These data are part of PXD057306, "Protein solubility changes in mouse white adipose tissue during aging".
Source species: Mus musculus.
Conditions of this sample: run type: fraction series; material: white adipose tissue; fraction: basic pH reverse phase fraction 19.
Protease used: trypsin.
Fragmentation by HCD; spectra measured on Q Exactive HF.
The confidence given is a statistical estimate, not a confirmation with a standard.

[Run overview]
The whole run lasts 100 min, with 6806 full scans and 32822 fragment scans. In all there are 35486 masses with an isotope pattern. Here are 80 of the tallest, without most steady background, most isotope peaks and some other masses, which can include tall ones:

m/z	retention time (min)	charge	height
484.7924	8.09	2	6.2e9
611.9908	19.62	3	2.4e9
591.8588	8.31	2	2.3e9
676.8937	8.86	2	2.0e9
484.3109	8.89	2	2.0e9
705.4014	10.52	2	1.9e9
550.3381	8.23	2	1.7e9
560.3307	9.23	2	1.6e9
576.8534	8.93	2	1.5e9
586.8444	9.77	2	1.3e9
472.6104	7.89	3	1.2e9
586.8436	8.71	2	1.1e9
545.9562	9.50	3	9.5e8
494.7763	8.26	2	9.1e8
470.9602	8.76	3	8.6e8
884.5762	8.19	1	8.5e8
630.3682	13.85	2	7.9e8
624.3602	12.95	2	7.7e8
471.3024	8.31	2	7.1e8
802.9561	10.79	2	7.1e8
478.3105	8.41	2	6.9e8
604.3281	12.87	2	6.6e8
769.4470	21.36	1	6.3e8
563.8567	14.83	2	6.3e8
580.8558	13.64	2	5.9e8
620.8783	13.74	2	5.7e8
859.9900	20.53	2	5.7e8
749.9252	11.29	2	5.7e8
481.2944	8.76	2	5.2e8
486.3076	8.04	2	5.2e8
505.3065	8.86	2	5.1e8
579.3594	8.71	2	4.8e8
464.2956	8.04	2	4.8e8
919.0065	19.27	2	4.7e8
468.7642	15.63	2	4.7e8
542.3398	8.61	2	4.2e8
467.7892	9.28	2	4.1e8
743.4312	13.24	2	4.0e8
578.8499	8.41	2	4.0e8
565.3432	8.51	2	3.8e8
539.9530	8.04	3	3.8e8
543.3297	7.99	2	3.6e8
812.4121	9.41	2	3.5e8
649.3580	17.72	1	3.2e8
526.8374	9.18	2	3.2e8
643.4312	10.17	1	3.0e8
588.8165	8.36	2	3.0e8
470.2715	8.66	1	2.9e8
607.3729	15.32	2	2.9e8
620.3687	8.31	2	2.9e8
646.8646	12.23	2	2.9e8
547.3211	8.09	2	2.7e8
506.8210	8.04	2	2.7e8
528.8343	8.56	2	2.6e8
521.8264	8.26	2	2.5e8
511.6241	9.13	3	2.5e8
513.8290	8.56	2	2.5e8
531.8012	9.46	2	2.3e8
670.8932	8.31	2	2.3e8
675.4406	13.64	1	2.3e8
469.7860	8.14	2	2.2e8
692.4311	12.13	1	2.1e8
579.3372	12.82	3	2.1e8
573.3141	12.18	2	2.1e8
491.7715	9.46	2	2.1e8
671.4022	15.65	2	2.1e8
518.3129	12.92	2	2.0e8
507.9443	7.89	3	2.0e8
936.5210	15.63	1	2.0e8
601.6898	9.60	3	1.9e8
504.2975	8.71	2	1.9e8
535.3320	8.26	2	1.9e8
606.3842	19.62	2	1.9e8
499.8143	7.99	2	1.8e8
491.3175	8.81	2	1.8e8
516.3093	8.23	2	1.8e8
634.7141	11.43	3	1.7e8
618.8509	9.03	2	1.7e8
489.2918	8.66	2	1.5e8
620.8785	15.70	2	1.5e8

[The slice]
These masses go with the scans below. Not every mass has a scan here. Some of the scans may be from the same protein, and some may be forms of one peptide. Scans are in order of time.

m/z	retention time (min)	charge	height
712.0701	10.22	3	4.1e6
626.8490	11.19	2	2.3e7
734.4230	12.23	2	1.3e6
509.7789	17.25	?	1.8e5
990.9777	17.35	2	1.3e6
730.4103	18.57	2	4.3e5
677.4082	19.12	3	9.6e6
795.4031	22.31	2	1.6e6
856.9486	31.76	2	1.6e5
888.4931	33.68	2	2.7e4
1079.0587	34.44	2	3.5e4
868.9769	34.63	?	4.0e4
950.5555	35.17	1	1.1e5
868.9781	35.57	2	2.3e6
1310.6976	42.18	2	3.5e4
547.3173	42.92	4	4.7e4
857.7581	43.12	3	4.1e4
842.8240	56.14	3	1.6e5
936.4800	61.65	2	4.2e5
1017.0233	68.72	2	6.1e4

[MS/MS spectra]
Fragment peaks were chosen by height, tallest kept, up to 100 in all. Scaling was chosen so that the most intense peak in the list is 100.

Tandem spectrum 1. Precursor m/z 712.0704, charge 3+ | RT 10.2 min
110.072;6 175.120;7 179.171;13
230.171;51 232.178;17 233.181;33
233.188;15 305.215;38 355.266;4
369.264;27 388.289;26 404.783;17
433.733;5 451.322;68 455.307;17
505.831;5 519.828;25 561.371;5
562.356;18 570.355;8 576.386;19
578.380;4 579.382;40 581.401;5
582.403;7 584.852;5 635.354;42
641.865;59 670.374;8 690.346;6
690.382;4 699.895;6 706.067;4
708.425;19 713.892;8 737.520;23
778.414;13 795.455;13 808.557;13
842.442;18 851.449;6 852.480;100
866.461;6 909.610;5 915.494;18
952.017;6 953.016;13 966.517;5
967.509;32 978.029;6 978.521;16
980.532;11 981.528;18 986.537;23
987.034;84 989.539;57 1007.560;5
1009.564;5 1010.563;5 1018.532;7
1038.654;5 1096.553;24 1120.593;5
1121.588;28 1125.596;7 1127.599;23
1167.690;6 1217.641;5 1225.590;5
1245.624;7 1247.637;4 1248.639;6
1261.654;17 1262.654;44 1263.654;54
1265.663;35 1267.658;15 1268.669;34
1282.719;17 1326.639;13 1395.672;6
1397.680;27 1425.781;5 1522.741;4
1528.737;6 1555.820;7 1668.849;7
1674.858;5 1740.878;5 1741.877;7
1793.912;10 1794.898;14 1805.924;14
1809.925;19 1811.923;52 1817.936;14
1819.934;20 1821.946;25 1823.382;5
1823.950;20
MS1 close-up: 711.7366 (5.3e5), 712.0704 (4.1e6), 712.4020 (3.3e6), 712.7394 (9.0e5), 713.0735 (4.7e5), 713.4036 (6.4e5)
Interpreted peaks: y5 (852.480), y1 (451.322), b6++ (641.865), y2 (579.382), intact tag (305.215), y6 (967.509), y10 (1397.680), b1++ (369.264), b4++ (519.828), y7 (1096.553), b1 (737.520), y3 (708.425), y2-NH3 (562.356), b10++ (842.442), b2++ (404.783), b3++ (455.307), b6 (1282.719), b9++ (778.414), b2 (808.557), y9 (1326.639), y4 (795.455), b8++ (713.892), b7++ (670.374), b9 (1555.820), b5 (1167.690), y8 (1225.590), b3 (909.610), b4 (1038.654), y2-H2O (561.371), precursor-H2O+++ (706.067)
Proposed sequence: (+304.21)-K(+304.21)ATEEDGSEQK(+304.21)
Match probability: 0.99
Also possible: none close
Source protein: Antithrombin-III (Serpinc1, P32261)

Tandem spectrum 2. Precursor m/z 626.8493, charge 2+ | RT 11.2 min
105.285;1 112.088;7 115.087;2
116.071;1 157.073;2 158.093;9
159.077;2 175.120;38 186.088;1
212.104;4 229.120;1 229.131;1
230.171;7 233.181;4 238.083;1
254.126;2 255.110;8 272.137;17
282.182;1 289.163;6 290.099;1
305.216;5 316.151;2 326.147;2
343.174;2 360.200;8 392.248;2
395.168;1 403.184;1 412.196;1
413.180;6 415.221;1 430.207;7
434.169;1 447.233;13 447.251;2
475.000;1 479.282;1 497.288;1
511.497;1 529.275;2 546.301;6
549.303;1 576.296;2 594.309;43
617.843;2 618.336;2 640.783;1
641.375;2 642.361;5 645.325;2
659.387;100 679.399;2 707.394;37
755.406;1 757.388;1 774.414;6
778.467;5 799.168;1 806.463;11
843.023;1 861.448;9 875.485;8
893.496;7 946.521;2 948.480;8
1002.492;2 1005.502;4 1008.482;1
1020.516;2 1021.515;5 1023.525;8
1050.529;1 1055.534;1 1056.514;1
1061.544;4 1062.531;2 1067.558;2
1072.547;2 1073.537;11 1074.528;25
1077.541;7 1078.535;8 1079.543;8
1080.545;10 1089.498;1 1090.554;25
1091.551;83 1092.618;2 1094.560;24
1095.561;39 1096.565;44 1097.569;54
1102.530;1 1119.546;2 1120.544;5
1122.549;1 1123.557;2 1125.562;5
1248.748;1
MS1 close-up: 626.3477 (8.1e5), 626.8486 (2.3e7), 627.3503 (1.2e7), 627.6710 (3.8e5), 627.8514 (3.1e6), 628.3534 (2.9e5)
Interpreted peaks: y6 (659.387), b3 (594.309), y1 (175.120), b4 (707.394), y2-NH3 (272.137), y4 (447.233), b5 (806.463), y8 (861.448), y1-NH3 (158.093), y3 (360.200), b6-H2O (875.485), y4-NH3 (430.207), b6 (893.496), R-NH3 immonium (112.088), y7 (774.414), y2 (289.163), y5 (546.301), y6-NH3 (642.361), intact tag (305.216), a5 (778.467), b8-NH3 (1061.544), precursor-H2O++ (617.843), y6-H2O (641.375), int. SDL (316.151), b1 (392.248), a4 (679.399), y5-NH3 (529.275), int. SA (159.077), y3-NH3 (343.174), b3-H2O (576.296), precursor-NH3++ (618.336), b7-H2O (946.521), int. SDLV (415.221), y7-NH3 (757.388), int. AN (186.088), int. DL (229.120), b2 (479.282)
Proposed sequence: (+304.21)-SSDLVSANR
Match probability: 0.99
Also possible: none close
Source protein: Antithrombin-III (Serpinc1, P32261)

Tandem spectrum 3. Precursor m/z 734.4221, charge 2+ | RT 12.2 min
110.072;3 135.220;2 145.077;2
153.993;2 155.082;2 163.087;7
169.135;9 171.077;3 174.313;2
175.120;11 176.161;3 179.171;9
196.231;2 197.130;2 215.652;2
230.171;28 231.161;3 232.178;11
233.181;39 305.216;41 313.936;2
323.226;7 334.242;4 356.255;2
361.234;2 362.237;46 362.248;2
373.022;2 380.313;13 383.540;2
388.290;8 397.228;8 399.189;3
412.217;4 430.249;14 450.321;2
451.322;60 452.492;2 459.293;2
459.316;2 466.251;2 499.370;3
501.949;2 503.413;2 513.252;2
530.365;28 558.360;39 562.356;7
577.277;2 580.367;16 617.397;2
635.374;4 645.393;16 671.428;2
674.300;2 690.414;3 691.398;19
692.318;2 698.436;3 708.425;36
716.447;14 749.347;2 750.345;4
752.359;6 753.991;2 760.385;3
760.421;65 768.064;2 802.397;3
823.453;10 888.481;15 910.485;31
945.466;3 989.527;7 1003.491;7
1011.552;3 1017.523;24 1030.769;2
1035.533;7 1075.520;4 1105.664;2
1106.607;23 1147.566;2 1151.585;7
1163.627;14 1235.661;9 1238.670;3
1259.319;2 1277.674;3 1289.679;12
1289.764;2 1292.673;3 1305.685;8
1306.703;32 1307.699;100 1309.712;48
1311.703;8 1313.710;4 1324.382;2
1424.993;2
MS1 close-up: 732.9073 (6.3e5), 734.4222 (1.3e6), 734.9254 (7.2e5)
Interpreted peaks: b5 (760.421), y1 (451.322), b1 (362.237), intact tag (305.216), b3 (558.360), y3 (708.425), y5 (910.485), a3 (530.365), b7 (1017.523), y7 (1106.607), y3-NH3 (691.398), b4 (645.393), y2 (580.367), b6 (888.481), y4 (823.453), int. PV-CO (169.135), y2-H2O (562.356), a7 (989.527), a1 (334.242), y3-H2O (690.414), int. PVSD (399.189), b2 (459.293), a4 (617.397), int. PV (197.130)
Proposed sequence: (+304.21)-GPVSDQEK(+304.21)
Match probability: 0.99
Also possible: none close
Source protein: Diazepam-binding inhibitor-like 5 (Dbil5, O09035)

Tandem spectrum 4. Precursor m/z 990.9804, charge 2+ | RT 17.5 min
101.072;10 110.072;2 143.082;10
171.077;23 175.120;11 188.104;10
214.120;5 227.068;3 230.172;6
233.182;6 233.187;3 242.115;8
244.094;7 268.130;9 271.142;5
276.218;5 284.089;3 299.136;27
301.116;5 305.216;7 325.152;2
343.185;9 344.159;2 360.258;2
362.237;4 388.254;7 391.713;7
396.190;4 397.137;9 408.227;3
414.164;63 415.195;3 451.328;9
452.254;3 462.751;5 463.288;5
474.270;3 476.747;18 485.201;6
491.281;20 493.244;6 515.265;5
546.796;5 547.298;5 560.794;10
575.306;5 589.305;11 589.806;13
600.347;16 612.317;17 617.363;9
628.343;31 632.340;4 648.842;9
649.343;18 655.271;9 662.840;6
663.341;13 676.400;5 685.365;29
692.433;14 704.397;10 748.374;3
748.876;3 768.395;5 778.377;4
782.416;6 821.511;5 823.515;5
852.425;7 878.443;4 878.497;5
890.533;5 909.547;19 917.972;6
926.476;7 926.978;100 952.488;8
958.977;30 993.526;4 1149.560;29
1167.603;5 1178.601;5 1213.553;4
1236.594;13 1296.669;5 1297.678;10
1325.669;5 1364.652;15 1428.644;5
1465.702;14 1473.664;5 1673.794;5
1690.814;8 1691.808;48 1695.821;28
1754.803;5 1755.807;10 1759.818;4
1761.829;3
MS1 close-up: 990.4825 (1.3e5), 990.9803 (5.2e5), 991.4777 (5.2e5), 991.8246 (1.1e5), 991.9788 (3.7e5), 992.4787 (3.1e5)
Interpreted peaks: precursor-CH4SO++ (958.977), y11-CH4SO (1149.560), y13-CH4SO (1364.652), y14-CH4SO (1465.702), y12-CH4SO (1236.594), b3-H2O (663.341), y1 (175.120), b4-CH4SO (704.397), Q immonium (101.072), b3-CH4SO (617.363), b6 (952.488), intact tag (305.216), y13 (1428.644), b4 (768.395), y7-NH3 (778.377), y6 (632.340), y11 (1213.553), y8-CH4SO (878.443), y4 (474.270), b1 (452.254), y3-NH3 (344.159)
Proposed sequence: (+304.21)-M(+15.99)TQSPSSM(+15.99)YASLGER
Match probability: 0.90
Also possible: none close
Source protein: Anti-colorectal carcinoma light chain (Q7TS98)

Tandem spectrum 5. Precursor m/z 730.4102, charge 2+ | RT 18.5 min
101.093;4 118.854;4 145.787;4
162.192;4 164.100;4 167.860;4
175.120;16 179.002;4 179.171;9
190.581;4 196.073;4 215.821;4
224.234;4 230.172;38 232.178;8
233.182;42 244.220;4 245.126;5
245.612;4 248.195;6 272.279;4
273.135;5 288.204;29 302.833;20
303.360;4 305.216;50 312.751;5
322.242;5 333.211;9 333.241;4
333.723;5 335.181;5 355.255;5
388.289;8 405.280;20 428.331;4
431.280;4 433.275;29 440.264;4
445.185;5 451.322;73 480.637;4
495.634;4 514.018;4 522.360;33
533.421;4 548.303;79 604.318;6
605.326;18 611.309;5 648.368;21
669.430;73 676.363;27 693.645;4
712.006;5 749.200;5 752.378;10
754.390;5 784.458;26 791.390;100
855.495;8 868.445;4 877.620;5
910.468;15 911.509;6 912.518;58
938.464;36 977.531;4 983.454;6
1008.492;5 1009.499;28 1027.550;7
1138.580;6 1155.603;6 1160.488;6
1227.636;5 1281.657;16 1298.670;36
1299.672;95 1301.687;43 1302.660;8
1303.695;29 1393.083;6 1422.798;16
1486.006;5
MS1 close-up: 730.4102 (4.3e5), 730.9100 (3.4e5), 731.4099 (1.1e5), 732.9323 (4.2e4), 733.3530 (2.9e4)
Interpreted peaks: b5 (791.390), b2 (548.303), y1 (451.322), y3 (669.430), y6 (912.518), intact tag (305.216), b6 (938.464), y2 (522.360), b1 (433.275), b7 (1009.499), b4 (676.363), y4 (784.458), a4 (648.368), a1 (405.280), b3 (605.326), a6 (910.468), y5 (855.495), y7 (1027.550)
Proposed sequence: (+304.21)-QDGADFAK(+304.21)
Match probability: 0.99
Also possible: none close
Source protein: a variant or close relative of Fructose-bisphosphate aldolase A (Aldoa, P05064)

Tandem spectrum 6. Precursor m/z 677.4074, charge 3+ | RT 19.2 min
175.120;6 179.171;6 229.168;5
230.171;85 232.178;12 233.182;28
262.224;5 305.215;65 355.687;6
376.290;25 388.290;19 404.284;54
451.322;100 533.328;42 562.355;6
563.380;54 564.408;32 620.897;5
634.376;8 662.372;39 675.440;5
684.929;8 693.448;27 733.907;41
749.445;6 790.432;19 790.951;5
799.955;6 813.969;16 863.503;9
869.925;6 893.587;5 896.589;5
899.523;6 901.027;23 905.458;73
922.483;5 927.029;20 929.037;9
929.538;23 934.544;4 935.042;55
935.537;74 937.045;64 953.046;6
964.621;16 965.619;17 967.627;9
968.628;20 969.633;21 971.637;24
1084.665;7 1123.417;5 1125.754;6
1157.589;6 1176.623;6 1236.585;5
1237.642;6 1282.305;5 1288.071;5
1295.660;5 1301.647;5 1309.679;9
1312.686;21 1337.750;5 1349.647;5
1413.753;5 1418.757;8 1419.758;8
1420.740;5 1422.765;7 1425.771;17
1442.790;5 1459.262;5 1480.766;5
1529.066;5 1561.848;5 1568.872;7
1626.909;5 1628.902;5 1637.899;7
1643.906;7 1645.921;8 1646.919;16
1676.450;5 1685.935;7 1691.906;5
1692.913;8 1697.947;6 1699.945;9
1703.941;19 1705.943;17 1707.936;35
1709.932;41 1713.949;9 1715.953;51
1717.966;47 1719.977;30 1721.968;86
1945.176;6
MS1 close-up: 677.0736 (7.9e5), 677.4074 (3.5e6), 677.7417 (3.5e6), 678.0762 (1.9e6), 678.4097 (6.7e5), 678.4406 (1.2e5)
Interpreted peaks: y1 (451.322), b5 (905.458), intact tag (305.215), y4++ (563.380), b1 (404.284), b2 (533.328), b7++ (733.907), b3 (662.372), y2 (564.408), y3 (693.448), a1 (376.290), b4 (790.432), y8++ (813.969), a3 (634.376), y6++ (684.929), y4 (1125.754), y7++ (749.445), y3-H2O (675.440), y5++ (620.897), b6 (1337.750)
Proposed sequence: (+304.21)-VEEQDK(+304.21)EIK(+304.21)
Match probability: 0.99
Also possible: none close
Source protein: Collagen alpha-1(XIV) chain (Col14a1, Q80X19)

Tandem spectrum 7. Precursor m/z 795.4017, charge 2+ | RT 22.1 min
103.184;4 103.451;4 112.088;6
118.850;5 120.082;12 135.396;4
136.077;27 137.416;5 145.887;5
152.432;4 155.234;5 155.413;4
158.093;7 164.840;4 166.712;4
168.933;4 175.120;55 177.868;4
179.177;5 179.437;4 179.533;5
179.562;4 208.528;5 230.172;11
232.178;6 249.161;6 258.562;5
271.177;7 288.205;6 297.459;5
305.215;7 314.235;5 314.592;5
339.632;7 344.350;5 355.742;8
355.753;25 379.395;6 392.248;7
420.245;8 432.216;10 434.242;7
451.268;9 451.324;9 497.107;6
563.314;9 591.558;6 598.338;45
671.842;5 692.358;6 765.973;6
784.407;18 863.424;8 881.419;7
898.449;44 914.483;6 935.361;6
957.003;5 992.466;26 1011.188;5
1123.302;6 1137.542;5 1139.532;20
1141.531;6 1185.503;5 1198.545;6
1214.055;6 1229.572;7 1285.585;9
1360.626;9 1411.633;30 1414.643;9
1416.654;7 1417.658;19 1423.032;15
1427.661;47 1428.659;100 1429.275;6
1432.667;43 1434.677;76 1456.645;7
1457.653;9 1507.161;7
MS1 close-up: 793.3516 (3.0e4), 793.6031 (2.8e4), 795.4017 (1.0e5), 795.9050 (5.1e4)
Interpreted peaks: y1 (175.120), y4 (598.338), y7 (898.449), Y immonium (136.077), b7 (992.466), b8 (1139.532), y6 (784.407), F immonium (120.082), b9-NH3 (1285.585), y3 (451.268), b3 (563.314), b6 (863.424), b1 (392.248), y2-NH3 (271.177), y1-NH3 (158.093), intact tag (305.215), y7-NH3 (881.419), y3-NH3 (434.242), b4 (692.358), y10 (1198.545), y2 (288.205), R-NH3 immonium (112.088), y9 (1141.531)
Proposed sequence: (+304.21)-SGNENGEFYLR
Match probability: 0.99
Also possible: none close
Source protein: EGF-containing fibulin-like extracellular matrix protein 1 (Efemp1, Q8BPB5)

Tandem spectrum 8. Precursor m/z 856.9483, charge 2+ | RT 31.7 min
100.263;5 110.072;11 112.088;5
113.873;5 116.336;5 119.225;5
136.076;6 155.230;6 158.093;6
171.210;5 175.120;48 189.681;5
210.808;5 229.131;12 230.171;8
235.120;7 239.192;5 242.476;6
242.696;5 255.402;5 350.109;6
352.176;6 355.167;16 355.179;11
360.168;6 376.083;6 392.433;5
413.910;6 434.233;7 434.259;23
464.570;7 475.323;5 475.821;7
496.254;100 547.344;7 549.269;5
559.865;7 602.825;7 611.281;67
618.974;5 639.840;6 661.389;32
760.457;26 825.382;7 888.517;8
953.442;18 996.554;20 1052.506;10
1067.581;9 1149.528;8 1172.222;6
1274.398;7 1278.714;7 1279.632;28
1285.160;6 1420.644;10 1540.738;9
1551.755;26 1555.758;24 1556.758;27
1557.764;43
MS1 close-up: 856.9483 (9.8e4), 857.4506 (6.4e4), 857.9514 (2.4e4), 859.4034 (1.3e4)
Interpreted peaks: y4 (496.254), y5 (611.281), y1 (175.120), b3 (661.389), y11 (1279.632), b4 (760.457), b1 (434.259), y8 (953.442), y2-NH3 (229.131), y9 (1052.506), y10-NH3 (1149.528), b5 (888.517), y7 (825.382), b2 (547.344), Y immonium (136.076), y1-NH3 (158.093), R-NH3 immonium (112.088)
Proposed sequence: (+304.21)-ELNVQVDDSYAR
Match probability: 0.99
Also possible: none close
Source protein: 1-phosphatidylinositol 4,5-bisphosphate phosphodiesterase delta-1 (Plcd1, Q8R3B1)

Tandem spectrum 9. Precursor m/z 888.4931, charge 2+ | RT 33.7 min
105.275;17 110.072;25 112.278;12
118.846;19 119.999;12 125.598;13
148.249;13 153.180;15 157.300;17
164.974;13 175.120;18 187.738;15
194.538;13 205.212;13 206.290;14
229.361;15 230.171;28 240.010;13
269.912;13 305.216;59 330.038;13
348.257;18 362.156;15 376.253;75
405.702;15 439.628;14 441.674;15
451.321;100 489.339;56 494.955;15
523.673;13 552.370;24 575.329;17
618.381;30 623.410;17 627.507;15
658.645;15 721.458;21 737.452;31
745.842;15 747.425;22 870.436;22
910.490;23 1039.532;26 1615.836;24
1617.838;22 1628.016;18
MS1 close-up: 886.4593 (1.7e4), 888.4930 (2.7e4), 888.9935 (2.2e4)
Interpreted peaks: y1 (451.321), b1 (376.253), intact tag (305.216), b2 (489.339), y4 (737.452), b3 (618.381), b6 (1039.532), y2 (552.370), b5 (910.490), b4 (747.425), a1 (348.257), y3 (623.410)
Proposed sequence: (+304.21)-ALEEYENATK(+304.21)
Match probability: 0.99
Also possible: none close
Source protein: Intraflagellar transport protein 56 (Ift56, Q8BS45)

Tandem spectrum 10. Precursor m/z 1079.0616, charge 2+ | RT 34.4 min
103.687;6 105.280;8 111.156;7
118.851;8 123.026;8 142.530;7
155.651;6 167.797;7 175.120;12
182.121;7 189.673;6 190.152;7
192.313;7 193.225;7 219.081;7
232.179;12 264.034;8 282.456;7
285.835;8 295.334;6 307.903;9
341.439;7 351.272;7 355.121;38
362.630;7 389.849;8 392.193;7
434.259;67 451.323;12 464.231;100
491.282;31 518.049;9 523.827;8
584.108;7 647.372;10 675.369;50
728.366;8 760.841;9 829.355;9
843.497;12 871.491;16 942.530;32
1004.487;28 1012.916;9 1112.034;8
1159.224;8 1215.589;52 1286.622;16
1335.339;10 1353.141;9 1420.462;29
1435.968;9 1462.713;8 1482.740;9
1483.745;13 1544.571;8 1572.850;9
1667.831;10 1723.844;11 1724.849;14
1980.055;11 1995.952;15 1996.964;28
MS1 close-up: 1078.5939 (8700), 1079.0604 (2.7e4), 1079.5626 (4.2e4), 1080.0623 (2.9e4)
Interpreted peaks: y4 (464.231), b1 (434.259), y12 (1215.589), b4 (675.369), b7 (942.530), b2 (491.282), y10 (1004.487), y13 (1286.622), b6 (871.491), y18 M+1 (1724.849), y15 M+1 (1483.745), a6 (843.497), y1 (175.120), y18 (1723.844), a4 (647.372), y15 (1482.740), int. SM (219.081)
Proposed sequence: (+304.21)-EGPSPVAPNPTAGVDSMAR
Match probability: 0.90
Also possible: none close
Source protein: Epidermal growth factor-like protein 7 (Egfl7, Q9QXT5)

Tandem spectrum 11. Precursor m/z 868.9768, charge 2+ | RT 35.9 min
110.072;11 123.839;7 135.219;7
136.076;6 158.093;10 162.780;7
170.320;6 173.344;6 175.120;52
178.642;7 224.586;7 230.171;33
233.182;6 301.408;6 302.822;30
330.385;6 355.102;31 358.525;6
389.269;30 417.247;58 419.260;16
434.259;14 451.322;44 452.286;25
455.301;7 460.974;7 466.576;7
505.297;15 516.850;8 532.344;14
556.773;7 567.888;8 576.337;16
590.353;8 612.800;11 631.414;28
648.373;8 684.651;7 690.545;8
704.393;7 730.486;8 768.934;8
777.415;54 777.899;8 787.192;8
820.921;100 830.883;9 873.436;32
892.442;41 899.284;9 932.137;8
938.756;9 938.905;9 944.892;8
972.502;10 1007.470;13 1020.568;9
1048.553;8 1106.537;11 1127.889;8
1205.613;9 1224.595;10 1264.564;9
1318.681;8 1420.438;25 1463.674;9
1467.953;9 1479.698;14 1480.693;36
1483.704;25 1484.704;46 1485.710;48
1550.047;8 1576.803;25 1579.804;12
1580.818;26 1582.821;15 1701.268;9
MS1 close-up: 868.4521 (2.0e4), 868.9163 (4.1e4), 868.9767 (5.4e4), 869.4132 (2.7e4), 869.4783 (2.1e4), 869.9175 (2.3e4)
Interpreted peaks: y7 (777.415), y1 (175.120), y8 (892.442), b3 (631.414), b1 (419.260), b2 (532.344), y9 (1007.470), y10 (1106.537), y1-NH3 (158.093), y11 (1205.613), y6 (648.373), b4 (730.486), y12 (1318.681)
Proposed sequence: (+304.21)-NLVVDDETATSLR
Match probability: 0.99
Also possible: none close
Source protein: Collagen alpha-1(XIV) chain (Col14a1, Q80X19)

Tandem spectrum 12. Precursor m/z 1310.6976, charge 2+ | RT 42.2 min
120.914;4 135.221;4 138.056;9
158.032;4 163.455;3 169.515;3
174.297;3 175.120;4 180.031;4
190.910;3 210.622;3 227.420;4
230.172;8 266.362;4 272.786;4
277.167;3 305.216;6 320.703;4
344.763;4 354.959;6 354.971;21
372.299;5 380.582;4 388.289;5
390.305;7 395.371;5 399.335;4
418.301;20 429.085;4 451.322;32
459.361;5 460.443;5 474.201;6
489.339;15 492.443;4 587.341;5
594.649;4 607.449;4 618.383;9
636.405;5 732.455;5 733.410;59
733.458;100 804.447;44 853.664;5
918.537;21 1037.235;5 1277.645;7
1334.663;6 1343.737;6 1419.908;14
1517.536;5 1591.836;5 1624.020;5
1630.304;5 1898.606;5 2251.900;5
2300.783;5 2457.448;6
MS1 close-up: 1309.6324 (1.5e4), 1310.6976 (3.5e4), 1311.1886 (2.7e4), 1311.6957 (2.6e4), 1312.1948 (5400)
Interpreted peaks: y4 (733.458), b4 (733.410), b5 (804.447), y1 (451.322), y6 (918.537), b1 (418.301), b2 (489.339), b3 (618.383), a1 (390.305), b9 (1277.645), y11 (1343.737), int. PNFD (474.201), intact tag (305.216), b10 (1334.663), y3 (636.405)
Proposed sequence: (+304.21)-LAEDAPNFDGPAAEGQPGQK(+304.21)
Match probability: 0.90
Also possible: none close
Source protein: Eukaryotic translation initiation factor 4 gamma 2 (Eif4g2, Q62448)

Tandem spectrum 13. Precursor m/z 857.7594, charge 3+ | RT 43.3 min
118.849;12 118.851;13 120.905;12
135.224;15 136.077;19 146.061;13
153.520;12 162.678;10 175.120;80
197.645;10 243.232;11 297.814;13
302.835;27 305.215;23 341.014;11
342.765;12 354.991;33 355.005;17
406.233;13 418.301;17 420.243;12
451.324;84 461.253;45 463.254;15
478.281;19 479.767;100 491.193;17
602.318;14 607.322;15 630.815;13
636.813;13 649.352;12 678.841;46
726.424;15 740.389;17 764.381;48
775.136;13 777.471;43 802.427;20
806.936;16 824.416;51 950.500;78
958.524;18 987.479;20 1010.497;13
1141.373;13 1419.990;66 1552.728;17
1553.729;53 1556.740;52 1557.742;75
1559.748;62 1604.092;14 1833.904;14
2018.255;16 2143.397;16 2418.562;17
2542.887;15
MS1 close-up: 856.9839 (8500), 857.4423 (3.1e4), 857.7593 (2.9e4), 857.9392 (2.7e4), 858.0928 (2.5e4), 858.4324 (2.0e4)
Interpreted peaks: y8++ (479.767), y1 (175.120), b4 (824.416), y12++ (678.841), intact tag (305.215), b5 (987.479), Y immonium (136.077), y8 (958.524), y7++ (406.233), b1 (420.243)
Proposed sequence: (+304.21)-DFQEYVEPGEDFPASPQRR
Match probability: 0.90
Also possible: none close
Source protein: Cytoplasmic dynein 1 light intermediate chain 1 (Dync1li1, Q8R1Q8)

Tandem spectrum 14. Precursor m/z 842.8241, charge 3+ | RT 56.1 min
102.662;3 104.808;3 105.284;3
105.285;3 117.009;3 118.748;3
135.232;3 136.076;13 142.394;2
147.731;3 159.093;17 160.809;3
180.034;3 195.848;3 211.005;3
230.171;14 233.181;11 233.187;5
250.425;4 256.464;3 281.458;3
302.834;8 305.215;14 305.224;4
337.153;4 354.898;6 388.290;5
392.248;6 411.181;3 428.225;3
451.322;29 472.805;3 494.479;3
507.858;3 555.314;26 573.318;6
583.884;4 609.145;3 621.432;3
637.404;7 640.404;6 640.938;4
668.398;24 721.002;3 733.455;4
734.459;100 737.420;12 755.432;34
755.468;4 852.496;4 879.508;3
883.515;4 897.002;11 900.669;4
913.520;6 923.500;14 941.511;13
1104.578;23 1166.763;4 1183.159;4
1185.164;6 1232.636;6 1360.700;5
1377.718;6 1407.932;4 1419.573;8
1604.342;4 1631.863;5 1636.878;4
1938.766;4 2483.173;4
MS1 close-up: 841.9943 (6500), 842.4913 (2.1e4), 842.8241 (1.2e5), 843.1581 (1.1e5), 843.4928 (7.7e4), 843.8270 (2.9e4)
Interpreted peaks: y3 (734.459), b4 (755.432), y1 (451.322), b2 (555.314), b3 (668.398), b6 (1104.578), W immonium (159.093), b5-H2O (923.500), intact tag (305.215), Y immonium (136.076), b5 (941.511), b4-H2O (737.420), b9++ (897.002), y2 (637.404), a5 (913.520), b7 (1232.636), b1 (392.248), a3 (640.404), b8 (1360.700), y4++ (583.884), y4 (1166.763), int. YQQK(+304.21) (852.496)
Proposed sequence: (+304.21)-SYLSWYQQK(+304.21)PWK(+304.21)
Match probability: 0.99
Also possible: none close
Source protein: a variant or close relative of Anti-colorectal carcinoma light chain (Q7TS98)

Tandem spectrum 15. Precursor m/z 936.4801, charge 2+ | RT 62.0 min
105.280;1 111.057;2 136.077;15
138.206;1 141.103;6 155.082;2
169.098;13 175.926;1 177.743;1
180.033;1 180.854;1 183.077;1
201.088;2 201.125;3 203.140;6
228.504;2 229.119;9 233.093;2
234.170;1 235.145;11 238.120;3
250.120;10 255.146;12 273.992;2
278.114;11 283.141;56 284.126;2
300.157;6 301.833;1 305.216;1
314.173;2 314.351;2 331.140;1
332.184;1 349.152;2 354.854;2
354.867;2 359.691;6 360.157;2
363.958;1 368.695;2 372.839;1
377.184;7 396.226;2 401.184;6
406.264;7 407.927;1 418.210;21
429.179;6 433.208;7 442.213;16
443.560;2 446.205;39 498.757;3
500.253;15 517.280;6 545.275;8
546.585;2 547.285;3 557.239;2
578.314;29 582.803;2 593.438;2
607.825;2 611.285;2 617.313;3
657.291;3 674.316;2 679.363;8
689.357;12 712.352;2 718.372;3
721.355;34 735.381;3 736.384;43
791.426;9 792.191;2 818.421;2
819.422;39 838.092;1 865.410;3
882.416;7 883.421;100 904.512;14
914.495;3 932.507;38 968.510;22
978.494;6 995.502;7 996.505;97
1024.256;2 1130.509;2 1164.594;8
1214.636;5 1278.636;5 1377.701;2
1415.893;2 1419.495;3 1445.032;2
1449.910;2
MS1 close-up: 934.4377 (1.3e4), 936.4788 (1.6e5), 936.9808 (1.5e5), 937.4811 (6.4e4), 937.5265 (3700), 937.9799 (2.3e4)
Interpreted peaks: b6 (883.421), b7 (996.505), int. PAN (283.141), b5 (736.384), int. PANY (446.205), b6-CH4SO (819.422), b7-CH4SO (932.507), b3 (578.314), a7 (968.510), Y immonium (136.077), b9 (1164.594), b4 (679.363), int. PANYV (545.275), b1 (406.264), int. NYV (377.184), b7-H2O (978.494), int. VEA (300.157), y2 (203.140), b10-CH4SO (1214.636), b10 (1278.636), b6-H2O (865.410), b5-H2O (718.372), int. LPAN (396.226), int. PANYVE (674.316), y3-H2O (314.173), b11-CH4SO (1377.701), int. ANY (349.152), y3 (332.184), intact tag (305.216)
Proposed sequence: (+304.21)-TGDTGM(+15.99)LPANYVEAI
Match probability: 0.99
Also possible: none close
Source protein: LIM and SH3 domain protein 1 (Lasp1, Q61792)

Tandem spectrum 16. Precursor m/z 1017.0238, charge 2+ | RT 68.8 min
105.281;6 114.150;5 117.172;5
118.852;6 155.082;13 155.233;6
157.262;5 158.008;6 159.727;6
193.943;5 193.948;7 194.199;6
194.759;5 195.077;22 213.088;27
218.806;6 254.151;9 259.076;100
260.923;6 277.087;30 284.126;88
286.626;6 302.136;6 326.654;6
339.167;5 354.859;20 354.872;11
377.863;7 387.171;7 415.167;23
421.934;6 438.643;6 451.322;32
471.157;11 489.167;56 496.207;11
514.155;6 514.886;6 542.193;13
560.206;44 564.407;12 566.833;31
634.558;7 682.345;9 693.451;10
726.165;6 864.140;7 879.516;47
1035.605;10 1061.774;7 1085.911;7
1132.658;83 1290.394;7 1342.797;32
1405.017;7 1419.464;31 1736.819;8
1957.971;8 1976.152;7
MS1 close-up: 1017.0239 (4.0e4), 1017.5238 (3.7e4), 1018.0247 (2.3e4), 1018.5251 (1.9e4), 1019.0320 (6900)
Interpreted peaks: b2-H2O (259.076), int. PDA (284.126), y8 (1132.658), b4 (489.167), y5 (879.516), b5 (560.206), y1 (451.322), y10 (1342.797), y8++ (566.833), b2 (277.087), b2-CH4SO (213.088), int. PDAM (415.167), b5-H2O (542.193), int. PG (155.082), y2 (564.407), b5-CH4SO (496.207), b4-H2O (471.157), y7 (1035.605), y3 (693.451), int. PGV (254.151)
Proposed sequence: (+42.01)-SM(+15.99)PDAMPLPGVGEELK(+304.21)
Match probability: 0.99
Also possible: none close
Source protein: S-adenosylhomocysteine hydrolase-like protein 1 (Ahcyl1, Q80SW1)

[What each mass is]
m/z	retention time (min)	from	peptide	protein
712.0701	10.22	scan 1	(+304.21)-K(+304.21)ATEEDGSEQK(+304.21)	Serpinc1
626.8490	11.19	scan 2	(+304.21)-SSDLVSANR	Serpinc1
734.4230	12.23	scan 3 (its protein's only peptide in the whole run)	(+304.21)-GPVSDQEK(+304.21)	Dbil5 (rests on one peptide)
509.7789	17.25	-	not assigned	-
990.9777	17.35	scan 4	(+304.21)-M(+15.99)TQSPSSM(+15.99)YASLGER	Anti-colorectal carcinoma light chain (Q7TS98)
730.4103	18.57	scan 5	(+304.21)-QDGADFAK(+304.21)	a variant or close relative of Aldoa
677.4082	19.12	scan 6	(+304.21)-VEEQDK(+304.21)EIK(+304.21)	Col14a1
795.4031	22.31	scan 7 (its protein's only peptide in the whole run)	(+304.21)-SGNENGEFYLR	Efemp1 (rests on one peptide)
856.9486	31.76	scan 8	(+304.21)-ELNVQVDDSYAR	Plcd1
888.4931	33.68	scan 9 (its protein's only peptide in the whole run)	(+304.21)-ALEEYENATK(+304.21)	Ift56 (rests on one peptide)
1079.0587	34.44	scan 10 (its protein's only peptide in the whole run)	(+304.21)-EGPSPVAPNPTAGVDSMAR	Egfl7 (rests on one peptide)
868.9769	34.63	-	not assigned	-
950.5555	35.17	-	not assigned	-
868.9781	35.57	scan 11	(+304.21)-NLVVDDETATSLR	Col14a1
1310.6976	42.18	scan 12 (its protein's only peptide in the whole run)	(+304.21)-LAEDAPNFDGPAAEGQPGQK(+304.21)	Eif4g2 (rests on one peptide)
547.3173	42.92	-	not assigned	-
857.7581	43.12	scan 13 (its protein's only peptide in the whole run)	(+304.21)-DFQEYVEPGEDFPASPQRR	Dync1li1 (rests on one peptide)
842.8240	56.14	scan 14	(+304.21)-SYLSWYQQK(+304.21)PWK(+304.21)	a variant or close relative of Anti-colorectal carcinoma light chain (Q7TS98)
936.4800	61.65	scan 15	(+304.21)-TGDTGM(+15.99)LPANYVEAI	Lasp1
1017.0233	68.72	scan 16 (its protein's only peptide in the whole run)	(+42.01)-SM(+15.99)PDAMPLPGVGEELK(+304.21)	Ahcyl1 (rests on one peptide)

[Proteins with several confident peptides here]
- Scans 1 and 2: 2 peptides of Antithrombin-III (Serpinc1, P32261). These scans cover residues 62-72 and 170-178 of its 465 residues.
- Scans 4 and 14: 2 peptides of Anti-colorectal carcinoma light chain (Q7TS98) or of its close relatives.
- Scans 6 and 11: 2 peptides of Collagen alpha-1(XIV) chain (Col14a1, Q80X19). These scans cover residues 339-347 and 741-753 of its 1797 residues.